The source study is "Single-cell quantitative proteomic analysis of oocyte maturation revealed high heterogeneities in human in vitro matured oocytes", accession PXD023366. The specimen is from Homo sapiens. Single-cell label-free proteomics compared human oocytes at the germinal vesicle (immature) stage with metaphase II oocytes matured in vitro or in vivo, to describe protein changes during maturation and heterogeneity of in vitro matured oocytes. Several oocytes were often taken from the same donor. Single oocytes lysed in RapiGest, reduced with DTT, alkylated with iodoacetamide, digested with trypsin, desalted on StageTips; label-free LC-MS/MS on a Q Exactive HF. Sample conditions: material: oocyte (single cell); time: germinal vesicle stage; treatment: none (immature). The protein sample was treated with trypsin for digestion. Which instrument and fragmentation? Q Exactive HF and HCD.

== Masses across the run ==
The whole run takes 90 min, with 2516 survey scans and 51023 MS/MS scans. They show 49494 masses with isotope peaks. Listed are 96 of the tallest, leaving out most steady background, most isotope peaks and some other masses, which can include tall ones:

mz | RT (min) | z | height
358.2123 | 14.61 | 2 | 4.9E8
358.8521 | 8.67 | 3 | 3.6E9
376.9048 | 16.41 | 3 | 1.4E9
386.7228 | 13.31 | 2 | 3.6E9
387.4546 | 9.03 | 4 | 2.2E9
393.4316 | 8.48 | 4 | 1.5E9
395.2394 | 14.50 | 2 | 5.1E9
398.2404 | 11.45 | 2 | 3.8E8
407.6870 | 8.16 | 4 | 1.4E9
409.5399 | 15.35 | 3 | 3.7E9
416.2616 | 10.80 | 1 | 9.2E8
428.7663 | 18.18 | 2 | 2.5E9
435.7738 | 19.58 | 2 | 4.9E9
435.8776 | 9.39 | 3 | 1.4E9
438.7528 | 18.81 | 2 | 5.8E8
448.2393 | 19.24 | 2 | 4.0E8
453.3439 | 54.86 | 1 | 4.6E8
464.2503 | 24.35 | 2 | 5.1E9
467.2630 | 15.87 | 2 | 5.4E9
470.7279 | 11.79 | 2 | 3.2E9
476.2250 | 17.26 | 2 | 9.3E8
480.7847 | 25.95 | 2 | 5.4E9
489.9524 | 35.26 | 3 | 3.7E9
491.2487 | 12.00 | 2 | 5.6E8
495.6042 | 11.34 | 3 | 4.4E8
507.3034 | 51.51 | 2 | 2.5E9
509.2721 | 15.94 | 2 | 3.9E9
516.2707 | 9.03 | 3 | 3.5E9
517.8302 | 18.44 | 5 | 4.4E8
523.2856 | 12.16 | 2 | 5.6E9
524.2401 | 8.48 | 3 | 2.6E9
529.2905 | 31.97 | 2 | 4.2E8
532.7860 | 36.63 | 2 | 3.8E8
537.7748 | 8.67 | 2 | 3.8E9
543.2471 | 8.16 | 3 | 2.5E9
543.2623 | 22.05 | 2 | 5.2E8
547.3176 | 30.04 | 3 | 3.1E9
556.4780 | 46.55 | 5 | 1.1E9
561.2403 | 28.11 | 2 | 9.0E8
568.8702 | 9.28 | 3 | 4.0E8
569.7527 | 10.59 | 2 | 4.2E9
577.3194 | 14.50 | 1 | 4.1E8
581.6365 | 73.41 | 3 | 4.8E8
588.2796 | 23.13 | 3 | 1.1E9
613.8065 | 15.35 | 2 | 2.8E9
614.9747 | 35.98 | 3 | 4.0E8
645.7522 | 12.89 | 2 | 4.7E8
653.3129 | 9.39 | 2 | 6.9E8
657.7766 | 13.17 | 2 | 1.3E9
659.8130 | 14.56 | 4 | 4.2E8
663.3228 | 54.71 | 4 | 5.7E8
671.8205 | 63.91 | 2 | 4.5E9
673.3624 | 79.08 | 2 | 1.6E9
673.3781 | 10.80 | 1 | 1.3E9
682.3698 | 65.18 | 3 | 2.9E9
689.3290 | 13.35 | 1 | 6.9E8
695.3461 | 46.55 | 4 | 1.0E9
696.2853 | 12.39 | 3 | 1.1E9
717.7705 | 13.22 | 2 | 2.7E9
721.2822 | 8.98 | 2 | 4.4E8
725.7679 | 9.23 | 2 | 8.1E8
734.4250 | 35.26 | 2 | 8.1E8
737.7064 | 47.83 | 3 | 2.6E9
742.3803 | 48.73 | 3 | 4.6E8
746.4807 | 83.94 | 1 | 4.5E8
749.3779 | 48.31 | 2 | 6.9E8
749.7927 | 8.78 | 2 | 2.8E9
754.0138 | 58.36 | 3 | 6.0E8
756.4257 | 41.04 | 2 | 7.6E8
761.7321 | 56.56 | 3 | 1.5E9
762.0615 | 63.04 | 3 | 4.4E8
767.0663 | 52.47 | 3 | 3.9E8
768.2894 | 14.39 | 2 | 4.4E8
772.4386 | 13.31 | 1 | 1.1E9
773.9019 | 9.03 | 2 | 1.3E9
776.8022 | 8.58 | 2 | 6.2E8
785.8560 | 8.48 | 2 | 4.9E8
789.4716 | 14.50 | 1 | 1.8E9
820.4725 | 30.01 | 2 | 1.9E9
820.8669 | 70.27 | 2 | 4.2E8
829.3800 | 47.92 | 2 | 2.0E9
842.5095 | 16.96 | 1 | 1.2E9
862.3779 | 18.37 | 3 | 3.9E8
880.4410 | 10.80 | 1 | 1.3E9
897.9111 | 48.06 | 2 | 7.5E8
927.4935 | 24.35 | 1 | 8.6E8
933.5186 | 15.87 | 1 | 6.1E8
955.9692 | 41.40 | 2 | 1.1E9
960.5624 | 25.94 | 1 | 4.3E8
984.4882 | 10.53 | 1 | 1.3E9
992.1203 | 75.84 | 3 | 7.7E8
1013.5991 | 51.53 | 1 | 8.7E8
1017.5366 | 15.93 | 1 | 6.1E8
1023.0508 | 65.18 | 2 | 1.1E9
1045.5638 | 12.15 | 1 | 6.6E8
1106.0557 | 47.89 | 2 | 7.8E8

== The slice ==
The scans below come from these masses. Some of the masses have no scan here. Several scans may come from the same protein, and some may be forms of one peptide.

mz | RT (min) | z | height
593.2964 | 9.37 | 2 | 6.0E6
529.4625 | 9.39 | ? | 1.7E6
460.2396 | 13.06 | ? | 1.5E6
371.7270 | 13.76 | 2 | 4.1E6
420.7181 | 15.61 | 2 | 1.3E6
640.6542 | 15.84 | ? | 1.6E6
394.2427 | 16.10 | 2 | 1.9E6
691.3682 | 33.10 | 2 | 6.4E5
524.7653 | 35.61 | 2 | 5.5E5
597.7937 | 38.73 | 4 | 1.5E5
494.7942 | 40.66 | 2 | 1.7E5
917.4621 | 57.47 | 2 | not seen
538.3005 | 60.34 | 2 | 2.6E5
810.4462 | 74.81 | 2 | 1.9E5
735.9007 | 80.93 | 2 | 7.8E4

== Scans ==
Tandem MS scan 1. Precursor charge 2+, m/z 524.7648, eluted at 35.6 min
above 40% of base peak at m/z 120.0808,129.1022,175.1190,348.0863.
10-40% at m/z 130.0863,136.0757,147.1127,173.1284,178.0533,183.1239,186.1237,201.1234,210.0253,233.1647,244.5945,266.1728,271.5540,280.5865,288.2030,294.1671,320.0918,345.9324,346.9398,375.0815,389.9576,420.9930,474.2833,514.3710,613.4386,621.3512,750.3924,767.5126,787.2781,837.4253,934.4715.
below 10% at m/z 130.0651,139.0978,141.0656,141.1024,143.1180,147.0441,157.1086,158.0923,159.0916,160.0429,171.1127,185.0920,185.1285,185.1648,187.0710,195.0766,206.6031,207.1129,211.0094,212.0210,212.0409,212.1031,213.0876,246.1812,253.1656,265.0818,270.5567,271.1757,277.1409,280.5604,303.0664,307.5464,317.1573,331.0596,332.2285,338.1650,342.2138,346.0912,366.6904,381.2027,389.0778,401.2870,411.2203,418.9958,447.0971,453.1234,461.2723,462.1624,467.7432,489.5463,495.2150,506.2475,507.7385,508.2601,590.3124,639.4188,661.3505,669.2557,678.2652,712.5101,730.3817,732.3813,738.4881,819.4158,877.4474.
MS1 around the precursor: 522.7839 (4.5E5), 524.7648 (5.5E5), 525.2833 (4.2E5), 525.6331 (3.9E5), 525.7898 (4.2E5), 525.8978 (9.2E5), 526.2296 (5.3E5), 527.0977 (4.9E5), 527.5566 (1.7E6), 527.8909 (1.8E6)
Leading candidate: NPSEFWIR (prob. 99%)
Source protein: Tudor domain-containing protein 6 (TDRD6, O60522)
Peaks accounted for: y(1) at 175.1190 | y(2) at 288.2030 | y(3) at 474.2833 | y(4) at 621.3512 | y(5) at 750.3924 | y(6) at 837.4253 | y(7) at 934.4715 | y(7)++ at 467.7432 | b(2) at 212.1031 | y(1)-H2O at 157.1086 | y(1)-NH3 at 158.0923 | y(2)-NH3 at 271.1757 | y(5)-H2O at 732.3813 | y(6)-H2O at 819.4158 | b(2)-NH3 at 195.0766 | imm(F) at 120.0808 | imm(W) at 159.0916

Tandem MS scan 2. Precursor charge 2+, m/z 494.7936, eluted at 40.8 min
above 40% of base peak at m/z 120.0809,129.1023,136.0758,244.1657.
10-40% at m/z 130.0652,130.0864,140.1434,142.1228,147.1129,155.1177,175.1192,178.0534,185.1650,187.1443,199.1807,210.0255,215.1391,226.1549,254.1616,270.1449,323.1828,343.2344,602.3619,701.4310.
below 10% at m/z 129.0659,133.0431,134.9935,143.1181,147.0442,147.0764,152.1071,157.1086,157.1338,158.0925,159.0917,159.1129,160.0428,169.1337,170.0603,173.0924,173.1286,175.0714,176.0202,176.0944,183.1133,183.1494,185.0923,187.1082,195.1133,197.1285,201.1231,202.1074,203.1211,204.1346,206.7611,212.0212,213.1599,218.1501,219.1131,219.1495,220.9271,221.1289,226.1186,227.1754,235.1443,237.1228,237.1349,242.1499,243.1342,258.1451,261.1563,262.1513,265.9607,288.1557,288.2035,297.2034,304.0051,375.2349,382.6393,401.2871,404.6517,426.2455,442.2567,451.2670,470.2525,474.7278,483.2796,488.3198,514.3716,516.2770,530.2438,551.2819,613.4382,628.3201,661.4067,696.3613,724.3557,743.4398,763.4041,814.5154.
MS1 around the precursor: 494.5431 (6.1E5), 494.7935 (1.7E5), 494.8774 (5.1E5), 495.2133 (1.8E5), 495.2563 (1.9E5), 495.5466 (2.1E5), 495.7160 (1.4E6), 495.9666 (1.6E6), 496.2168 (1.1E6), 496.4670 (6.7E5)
Leading candidate: SSLVNLLSR (prob. 90%)
Source protein: 5-taurinomethyluridine-[tRNA] synthase subunit GTPB3, mitochondrial (GTPBP3, Q969Y2)
Peaks accounted for: y(1) at 175.1192 | y(2) at 262.1513 | y(3) at 375.2349 | y(4) at 488.3198 | y(5) at 602.3619 | y(6) at 701.4310 | y(7) at 814.5154 | b(2) at 175.0714 | b(3) at 288.1557 | y(1)-H2O at 157.1086 | y(1)-NH3 at 158.0925 | b(3)-H2O at 270.1449 | a(2) at 147.0764

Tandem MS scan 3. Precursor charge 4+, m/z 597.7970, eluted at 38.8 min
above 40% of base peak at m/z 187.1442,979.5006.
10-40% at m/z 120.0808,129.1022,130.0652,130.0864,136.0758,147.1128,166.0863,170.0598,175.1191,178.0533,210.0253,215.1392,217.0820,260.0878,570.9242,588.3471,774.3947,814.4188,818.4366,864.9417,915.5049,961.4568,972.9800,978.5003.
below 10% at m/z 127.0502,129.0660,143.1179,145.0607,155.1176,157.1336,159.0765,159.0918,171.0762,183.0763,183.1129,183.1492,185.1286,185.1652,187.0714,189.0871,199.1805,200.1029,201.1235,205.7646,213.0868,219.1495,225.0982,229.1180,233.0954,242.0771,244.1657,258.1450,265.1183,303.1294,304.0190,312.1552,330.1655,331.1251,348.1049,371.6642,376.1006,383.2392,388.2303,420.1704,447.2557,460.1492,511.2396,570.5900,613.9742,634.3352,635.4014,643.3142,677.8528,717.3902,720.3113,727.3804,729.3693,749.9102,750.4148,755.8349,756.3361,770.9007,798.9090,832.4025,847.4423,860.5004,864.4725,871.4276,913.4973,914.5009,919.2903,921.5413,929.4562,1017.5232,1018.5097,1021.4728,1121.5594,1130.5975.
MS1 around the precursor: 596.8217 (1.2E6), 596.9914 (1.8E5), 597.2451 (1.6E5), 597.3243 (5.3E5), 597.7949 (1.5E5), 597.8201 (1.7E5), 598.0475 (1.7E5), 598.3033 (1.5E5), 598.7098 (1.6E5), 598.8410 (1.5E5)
Leading candidate: GSDALSETSSVSHIEDLEKVER (prob. 90%)
Source protein: Pyridoxal-dependent decarboxylase domain-containing protein 1 (PDXDC1, Q6P996)
Peaks accounted for: y(1) at 175.1191 | y(8) at 1017.5232 | y(9) at 1130.5975 | y(10)++ at 634.3352 | y(11)++ at 677.8528 | y(12)++ at 727.3804 | y(13)++ at 770.9007 | y(14)++ at 814.4188 | y(15)++ at 864.9417 | y(16)++ at 929.4562 | y(17)++ at 972.9800 | b(2) at 145.0607 | b(3) at 260.0878 | b(4) at 331.1251 | b(2)-H2O at 127.0502 | b(3)-H2O at 242.0771 | a(4) at 303.1294

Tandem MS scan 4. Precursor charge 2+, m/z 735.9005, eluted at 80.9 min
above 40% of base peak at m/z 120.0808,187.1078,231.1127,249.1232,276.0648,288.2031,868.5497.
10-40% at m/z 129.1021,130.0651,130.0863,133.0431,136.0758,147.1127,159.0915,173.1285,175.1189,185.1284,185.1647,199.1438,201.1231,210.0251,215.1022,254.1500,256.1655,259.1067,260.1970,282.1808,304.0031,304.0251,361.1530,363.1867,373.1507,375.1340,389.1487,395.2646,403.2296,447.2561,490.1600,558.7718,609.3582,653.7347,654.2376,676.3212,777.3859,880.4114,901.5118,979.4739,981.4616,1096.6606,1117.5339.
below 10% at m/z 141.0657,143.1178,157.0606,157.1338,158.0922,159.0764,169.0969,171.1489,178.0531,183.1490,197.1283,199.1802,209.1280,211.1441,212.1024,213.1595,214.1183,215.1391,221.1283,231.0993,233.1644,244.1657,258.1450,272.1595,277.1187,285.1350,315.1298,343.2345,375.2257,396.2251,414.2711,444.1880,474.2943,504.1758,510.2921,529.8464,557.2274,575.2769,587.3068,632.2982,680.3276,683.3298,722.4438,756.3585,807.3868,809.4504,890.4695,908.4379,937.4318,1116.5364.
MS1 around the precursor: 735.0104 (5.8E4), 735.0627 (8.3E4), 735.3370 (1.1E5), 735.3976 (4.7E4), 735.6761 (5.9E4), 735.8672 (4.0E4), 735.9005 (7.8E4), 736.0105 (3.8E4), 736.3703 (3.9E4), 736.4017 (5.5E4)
Leading candidate: DVC(+57.02)DIPLAIVDLK (prob. 99%)
Source protein: Tudor domain-containing protein 6 (TDRD6, O60522)
Peaks accounted for: y(1) at 147.1127 | y(2) at 260.1970 | y(3) at 375.2257 | y(4) at 474.2943 | y(8) at 868.5497 | y(10) at 1096.6606 | b(2) at 215.1022 | b(3) at 375.1340 | b(4) at 490.1600 | y(1)-H2O at 129.1021 | y(1)-NH3 at 130.0863 | a(2) at 187.1078 | imm(C(cam)) at 133.0431

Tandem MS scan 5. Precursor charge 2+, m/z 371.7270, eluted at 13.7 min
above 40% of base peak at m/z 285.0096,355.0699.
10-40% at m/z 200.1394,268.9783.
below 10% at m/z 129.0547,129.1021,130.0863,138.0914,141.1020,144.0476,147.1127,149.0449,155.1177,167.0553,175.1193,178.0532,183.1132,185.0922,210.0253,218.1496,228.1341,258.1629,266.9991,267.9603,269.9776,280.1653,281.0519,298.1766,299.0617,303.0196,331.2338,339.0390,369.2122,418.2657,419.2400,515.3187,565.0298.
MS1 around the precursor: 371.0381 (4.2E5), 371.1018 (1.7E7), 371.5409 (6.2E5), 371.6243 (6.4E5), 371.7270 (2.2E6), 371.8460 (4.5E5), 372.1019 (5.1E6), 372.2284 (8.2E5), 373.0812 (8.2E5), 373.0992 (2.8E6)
Leading candidate: NLPSLAK (prob. 90%)
Source protein: Ladinin-1 (LAD1, O00515)
Peaks accounted for: y(1) at 147.1127 | y(2) at 218.1496 | y(3) at 331.2338 | y(4) at 418.2657 | y(5) at 515.3187 | y(5)++ at 258.1629 | b(2) at 228.1341 | y(1)-H2O at 129.1021 | y(1)-NH3 at 130.0863 | a(2) at 200.1394

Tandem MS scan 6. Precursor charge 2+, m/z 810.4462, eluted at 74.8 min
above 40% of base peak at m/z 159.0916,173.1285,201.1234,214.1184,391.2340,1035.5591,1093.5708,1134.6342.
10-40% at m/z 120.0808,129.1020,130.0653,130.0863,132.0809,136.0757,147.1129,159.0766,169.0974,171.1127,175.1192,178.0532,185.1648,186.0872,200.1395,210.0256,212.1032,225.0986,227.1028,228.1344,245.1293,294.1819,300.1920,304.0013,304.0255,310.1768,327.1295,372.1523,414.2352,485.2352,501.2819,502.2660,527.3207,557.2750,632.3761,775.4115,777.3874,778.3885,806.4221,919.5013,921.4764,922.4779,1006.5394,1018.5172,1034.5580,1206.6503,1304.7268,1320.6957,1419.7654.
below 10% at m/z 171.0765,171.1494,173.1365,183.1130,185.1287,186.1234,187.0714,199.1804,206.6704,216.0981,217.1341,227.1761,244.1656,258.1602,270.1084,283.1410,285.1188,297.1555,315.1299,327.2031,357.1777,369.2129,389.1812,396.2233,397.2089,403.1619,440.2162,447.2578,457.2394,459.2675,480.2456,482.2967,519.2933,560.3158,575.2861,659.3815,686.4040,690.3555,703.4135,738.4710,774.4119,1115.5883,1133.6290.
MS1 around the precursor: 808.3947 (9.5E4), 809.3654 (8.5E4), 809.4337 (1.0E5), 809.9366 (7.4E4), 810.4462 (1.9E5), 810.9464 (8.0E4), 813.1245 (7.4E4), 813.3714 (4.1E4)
Leading candidate: TVVNISSLCALQPFK (prob. 99%)
Source protein: Sepiapterin reductase (SPR, P35270)
Peaks accounted for: y(1) at 147.1129 | y(2) at 294.1819 | y(3) at 391.2340 | y(4) at 519.2933 | y(5) at 632.3761 | y(6) at 703.4135 | y(7) at 806.4221 | y(8) at 919.5013 | y(9) at 1006.5394 | y(10) at 1093.5708 | y(11) at 1206.6503 | y(12) at 1320.6957 | y(13) at 1419.7654 | b(2) at 201.1234 | b(3) at 300.1920 | b(4) at 414.2352 | b(5) at 527.3207 | y(1)-H2O at 129.1020 | y(1)-NH3 at 130.0863 | y(4)-H2O at 501.2819 | y(4)-NH3 at 502.2660 | b(2)-H2O at 183.1130 | b(4)-H2O at 396.2233 | b(4)-NH3 at 397.2089 | a(2) at 173.1285 | int(VNI) at 327.2031 | imm(F) at 120.0808

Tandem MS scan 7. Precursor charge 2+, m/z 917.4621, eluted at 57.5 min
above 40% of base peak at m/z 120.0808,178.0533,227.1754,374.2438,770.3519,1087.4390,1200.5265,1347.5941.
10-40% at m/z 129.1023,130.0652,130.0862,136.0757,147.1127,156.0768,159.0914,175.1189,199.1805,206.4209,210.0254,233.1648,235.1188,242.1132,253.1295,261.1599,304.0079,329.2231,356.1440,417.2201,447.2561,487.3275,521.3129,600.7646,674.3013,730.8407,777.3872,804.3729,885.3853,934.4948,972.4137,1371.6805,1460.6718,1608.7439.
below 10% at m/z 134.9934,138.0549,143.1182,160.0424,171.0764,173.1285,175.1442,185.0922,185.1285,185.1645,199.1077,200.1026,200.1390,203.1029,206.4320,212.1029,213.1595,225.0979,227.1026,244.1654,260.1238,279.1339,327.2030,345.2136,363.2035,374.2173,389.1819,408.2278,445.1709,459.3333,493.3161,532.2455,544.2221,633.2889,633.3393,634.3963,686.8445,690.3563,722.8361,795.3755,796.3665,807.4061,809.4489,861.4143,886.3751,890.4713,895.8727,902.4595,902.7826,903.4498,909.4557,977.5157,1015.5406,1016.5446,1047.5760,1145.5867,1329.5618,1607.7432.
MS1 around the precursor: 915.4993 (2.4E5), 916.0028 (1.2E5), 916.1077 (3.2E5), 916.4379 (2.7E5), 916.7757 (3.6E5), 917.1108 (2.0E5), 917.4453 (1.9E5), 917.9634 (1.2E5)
Leading candidate: ILFIFIDSDHTDNQR (prob. 99%)
Source protein: Protein disulfide-isomerase (P4HB, P07237)
Peaks accounted for: y(1) at 175.1189 | y(3) at 417.2201 | y(4) at 532.2455 | y(5) at 633.2889 | y(6) at 770.3519 | y(7) at 885.3853 | y(8) at 972.4137 | y(9) at 1087.4390 | y(9)++ at 544.2221 | y(10) at 1200.5265 | y(10)++ at 600.7646 | y(11) at 1347.5941 | y(11)++ at 674.3013 | y(12) at 1460.6718 | y(12)++ at 730.8407 | y(13) at 1607.7432 | y(13)++ at 804.3729 | b(2) at 227.1754 | b(3) at 374.2438 | b(4) at 487.3275 | b(5) at 634.3963 | y(13)-H2O++ at 795.3755 | a(2) at 199.1805 | a(4) at 459.3333 | int(LF-CO) at 233.1648 | int(LF) at 261.1599 | int(FIF) at 408.2278 | int(LFIF) at 521.3129 | imm(F) at 120.0808 | y(13) 13C at 1608.7439

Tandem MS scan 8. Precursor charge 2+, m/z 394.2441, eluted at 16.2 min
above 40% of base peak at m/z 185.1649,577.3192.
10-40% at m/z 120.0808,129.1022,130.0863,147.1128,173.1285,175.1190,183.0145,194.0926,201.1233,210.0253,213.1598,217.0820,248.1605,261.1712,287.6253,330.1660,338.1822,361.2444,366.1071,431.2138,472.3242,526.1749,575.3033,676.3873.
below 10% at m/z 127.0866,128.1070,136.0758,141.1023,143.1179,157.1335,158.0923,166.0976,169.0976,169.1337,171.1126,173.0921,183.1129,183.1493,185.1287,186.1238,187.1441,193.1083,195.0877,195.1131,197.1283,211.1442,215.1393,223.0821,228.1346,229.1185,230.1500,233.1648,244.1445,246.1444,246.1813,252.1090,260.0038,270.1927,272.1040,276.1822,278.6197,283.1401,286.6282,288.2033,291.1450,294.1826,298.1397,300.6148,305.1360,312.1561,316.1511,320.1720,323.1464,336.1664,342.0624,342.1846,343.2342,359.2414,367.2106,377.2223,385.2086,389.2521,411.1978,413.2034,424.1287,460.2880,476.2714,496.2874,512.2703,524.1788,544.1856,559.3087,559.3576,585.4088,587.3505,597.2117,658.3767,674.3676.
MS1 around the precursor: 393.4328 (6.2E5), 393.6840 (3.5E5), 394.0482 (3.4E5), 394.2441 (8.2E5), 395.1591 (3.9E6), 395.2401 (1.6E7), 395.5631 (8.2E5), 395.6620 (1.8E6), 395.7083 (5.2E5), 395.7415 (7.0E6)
Leading candidate: VTPLMVK (prob. 90%)
Source protein: Selenide, water dikinase 2 (SEPHS2, Q99611)
Peaks accounted for: y(1) at 147.1128 | y(2) at 246.1813 | y(3) at 377.2223 | y(5)++ at 294.1826 | b(2) at 201.1233 | y(1)-H2O at 129.1022 | y(1)-NH3 at 130.0863 | b(2)-H2O at 183.1129 | a(2) at 173.1285

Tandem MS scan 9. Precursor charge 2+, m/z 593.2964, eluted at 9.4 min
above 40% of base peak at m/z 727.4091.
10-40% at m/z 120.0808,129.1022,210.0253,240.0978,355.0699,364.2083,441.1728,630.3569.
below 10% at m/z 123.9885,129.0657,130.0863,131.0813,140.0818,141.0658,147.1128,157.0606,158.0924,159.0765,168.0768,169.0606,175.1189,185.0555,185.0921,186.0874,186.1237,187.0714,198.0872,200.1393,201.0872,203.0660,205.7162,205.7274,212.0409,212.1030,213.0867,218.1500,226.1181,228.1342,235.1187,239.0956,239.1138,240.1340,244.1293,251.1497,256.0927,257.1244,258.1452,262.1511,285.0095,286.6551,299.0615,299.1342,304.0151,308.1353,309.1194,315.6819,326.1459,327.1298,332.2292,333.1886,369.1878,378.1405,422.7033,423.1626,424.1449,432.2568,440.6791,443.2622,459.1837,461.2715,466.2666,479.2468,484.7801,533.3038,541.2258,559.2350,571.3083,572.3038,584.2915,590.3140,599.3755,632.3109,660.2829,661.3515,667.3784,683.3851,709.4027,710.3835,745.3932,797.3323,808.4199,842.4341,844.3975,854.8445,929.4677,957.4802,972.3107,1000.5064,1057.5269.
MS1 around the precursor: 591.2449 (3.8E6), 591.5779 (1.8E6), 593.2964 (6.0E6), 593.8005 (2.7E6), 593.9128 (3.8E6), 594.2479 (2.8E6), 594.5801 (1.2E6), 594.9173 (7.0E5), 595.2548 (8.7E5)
Leading candidate: QGASDPPTVASR (prob. 99%)
Source protein: Ladinin-1 (LAD1, O00515)
Peaks accounted for: y(1) at 175.1189 | y(2) at 262.1511 | y(3) at 333.1886 | y(4) at 432.2568 | y(5) at 533.3038 | y(6) at 630.3569 | y(6)++ at 315.6819 | y(7) at 727.4091 | y(7)++ at 364.2083 | y(8) at 842.4341 | y(9) at 929.4677 | y(10) at 1000.5064 | y(11) at 1057.5269 | b(2) at 186.0874 | b(3) at 257.1244 | b(5) at 459.1837 | y(7)-H2O at 709.4027 | y(7)-NH3 at 710.3835 | b(2)-H2O at 168.0768 | b(2)-NH3 at 169.0606 | b(3)-H2O at 239.1138 | b(3)-NH3 at 240.0978 | b(4)-H2O at 326.1459 | b(4)-NH3 at 327.1298 | b(5)-H2O at 441.1728 | a(2) at 158.0924 | precursor-H2O++ at 584.2915 | int(GA) at 129.0657 | int(AS-CO) at 131.0813 | int(AS-H2O) at 141.0658 | int(AS) at 159.0765 | int(SD-H2O) at 185.0555 | int(DP-CO) at 185.0921 | int(SD) at 203.0660 | int(DP) at 213.0867 | int(VAS-H2O) at 240.1340 | int(VAS) at 258.1452 | int(PPTVA) at 466.2666

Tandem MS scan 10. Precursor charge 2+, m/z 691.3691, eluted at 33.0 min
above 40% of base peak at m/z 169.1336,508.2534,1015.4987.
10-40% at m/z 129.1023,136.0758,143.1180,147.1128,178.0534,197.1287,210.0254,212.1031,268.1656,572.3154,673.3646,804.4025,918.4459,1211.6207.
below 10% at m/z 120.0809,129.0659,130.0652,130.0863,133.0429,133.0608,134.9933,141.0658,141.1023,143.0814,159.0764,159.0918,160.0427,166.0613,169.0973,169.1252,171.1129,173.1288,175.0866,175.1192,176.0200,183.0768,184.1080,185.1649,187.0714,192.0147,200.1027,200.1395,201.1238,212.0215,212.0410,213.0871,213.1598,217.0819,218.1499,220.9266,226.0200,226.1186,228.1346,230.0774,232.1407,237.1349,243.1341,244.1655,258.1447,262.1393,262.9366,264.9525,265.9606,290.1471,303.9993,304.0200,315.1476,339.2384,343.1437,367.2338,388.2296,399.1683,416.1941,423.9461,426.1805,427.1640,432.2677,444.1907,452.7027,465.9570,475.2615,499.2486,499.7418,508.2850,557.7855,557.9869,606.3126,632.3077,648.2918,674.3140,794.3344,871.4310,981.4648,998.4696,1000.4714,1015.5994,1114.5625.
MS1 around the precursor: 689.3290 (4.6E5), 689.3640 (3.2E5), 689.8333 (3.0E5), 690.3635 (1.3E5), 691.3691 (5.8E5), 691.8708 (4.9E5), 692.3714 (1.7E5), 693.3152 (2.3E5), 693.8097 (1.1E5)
Leading candidate: AVPVPNMTPSGVGR (prob. 99%)
Source protein: Pyridoxal-dependent decarboxylase domain-containing protein 1 (PDXDC1, Q6P996)
Peaks accounted for: y(1) at 175.1192 | y(2) at 232.1407 | y(4) at 388.2296 | y(5) at 475.2615 | y(6) at 572.3154 | y(7) at 673.3646 | y(8) at 804.4025 | y(9) at 918.4459 | y(10) at 1015.4987 | y(10)++ at 508.2534 | y(11) at 1114.5625 | y(11)++ at 557.7855 | y(12) at 1211.6207 | y(12)++ at 606.3126 | b(2) at 171.1129 | b(3) at 268.1656 | b(4) at 367.2338 | y(10)-NH3 at 998.4696 | y(10)-H2O++ at 499.2486 | y(10)-NH3++ at 499.7418 | a(2) at 143.1180 | a(4) at 339.2384 | int(VP-CO) at 169.1336 | int(PN-CO) at 184.1080 | int(VP) at 197.1287 | int(PN) at 212.1031 | int(PNM) at 343.1437 | int(PNMT) at 444.1907

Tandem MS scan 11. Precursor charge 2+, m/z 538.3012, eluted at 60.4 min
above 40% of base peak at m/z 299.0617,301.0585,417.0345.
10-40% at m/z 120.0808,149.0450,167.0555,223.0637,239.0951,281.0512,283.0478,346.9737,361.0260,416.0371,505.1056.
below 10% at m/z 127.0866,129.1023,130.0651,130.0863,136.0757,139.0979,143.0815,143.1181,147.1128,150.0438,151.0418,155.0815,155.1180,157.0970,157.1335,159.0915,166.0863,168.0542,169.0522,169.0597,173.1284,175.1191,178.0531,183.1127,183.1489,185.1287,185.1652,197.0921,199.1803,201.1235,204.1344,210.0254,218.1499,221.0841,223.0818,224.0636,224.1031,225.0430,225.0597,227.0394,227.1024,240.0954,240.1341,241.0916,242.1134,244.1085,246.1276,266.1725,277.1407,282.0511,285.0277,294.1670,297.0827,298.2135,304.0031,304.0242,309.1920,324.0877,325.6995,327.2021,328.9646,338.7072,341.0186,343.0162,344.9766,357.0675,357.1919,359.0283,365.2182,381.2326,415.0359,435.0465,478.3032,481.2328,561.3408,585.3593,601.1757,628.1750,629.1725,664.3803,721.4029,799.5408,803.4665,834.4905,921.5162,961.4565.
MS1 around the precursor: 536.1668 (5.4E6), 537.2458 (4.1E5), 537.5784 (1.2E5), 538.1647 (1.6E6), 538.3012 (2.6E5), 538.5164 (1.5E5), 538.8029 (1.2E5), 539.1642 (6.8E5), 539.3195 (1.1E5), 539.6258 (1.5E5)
Leading candidate: GPSLGWLFAK (prob. 90%)
Source protein: Isoform 4 of Kalirin (KALRN, O60229-4)
Peaks accounted for: y(1) at 147.1128 | y(2) at 218.1499 | y(3) at 365.2182 | y(4) at 478.3032 | y(5) at 664.3803 | y(6) at 721.4029 | y(7) at 834.4905 | y(8) at 921.5162 | b(2) at 155.0815 | b(3) at 242.1134 | y(1)-H2O at 129.1023 | y(1)-NH3 at 130.0863 | y(2)-NH3 at 201.1235 | b(3)-H2O at 224.1031 | a(2) at 127.0866 | imm(F) at 120.0808 | imm(W) at 159.0915

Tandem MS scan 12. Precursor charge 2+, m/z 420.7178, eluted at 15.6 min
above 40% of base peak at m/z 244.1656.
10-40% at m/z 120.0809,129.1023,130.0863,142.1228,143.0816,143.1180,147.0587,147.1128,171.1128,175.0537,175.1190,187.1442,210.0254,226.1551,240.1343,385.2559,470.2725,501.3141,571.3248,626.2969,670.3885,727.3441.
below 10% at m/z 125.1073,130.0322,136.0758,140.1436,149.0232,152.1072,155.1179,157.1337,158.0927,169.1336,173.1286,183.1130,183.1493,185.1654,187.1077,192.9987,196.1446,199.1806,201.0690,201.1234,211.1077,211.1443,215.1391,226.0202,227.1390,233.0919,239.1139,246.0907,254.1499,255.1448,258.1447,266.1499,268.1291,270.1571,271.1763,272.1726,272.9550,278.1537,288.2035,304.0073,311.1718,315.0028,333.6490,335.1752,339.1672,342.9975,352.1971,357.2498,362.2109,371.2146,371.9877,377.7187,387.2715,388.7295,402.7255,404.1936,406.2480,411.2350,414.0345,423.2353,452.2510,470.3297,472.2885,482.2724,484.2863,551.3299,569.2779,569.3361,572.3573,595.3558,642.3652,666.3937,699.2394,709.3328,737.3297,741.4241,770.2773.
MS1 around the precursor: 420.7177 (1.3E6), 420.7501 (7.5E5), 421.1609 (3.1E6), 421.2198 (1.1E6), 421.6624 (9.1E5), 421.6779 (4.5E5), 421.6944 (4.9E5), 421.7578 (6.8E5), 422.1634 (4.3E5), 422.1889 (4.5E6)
Leading candidate: LTGFSGMK (prob. 99%)
Source protein: Selenide, water dikinase 2 (SEPHS2, Q99611)
Peaks accounted for: y(1) at 147.1128 | y(2) at 278.1537 | y(3) at 335.1752 | y(5) at 569.2779 | y(6) at 626.2969 | y(7) at 727.3441 | b(2) at 215.1391 | y(1)-H2O at 129.1023 | y(1)-NH3 at 130.0863 | y(4)-H2O at 404.1936 | y(7)-H2O at 709.3328 | b(3)-H2O at 254.1499 | a(2) at 187.1442 | a(3) at 244.1656 | imm(F) at 120.0809

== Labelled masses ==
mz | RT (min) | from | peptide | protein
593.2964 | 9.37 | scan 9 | QGASDPPTVASR | LAD1
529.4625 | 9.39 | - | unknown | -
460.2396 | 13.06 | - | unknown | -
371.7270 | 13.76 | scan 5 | NLPSLAK | LAD1
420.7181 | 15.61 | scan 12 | LTGFSGMK | SEPHS2
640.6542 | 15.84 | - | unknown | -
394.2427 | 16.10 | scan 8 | VTPLMVK | SEPHS2
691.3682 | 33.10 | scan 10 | AVPVPNMTPSGVGR | PDXDC1
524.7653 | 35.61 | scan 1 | NPSEFWIR | TDRD6
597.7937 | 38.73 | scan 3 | GSDALSETSSVSHIEDLEKVER | PDXDC1
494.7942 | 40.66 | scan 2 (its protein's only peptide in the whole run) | SSLVNLLSR | GTPBP3 (rests on one peptide)
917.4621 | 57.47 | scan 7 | ILFIFIDSDHTDNQR | P4HB
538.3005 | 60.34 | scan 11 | GPSLGWLFAK | KALRN
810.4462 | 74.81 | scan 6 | TVVNISSLCALQPFK | SPR
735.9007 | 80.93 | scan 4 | DVC(+57.02)DIPLAIVDLK | TDRD6

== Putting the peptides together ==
- Scans 1 and 4: 2 peptides of Tudor domain-containing protein 6 (TDRD6, O60522). These scans cover residues 498-505 and 1673-1685 of its 2096 residues.
- Scans 3 and 10: 2 peptides of Pyridoxal-dependent decarboxylase domain-containing protein 1 (PDXDC1, Q6P996). These scans cover residues 407-420 and 713-734 of its 788 residues.
- Scans 5 and 9: 2 peptides of Ladinin-1 (LAD1, O00515). These scans cover residues 317-335 of its 517 residues.
- Scans 8 and 12: 2 peptides of Selenide, water dikinase 2 (SEPHS2, Q99611). These scans cover residues 51-58 and 191-197 of its 448 residues.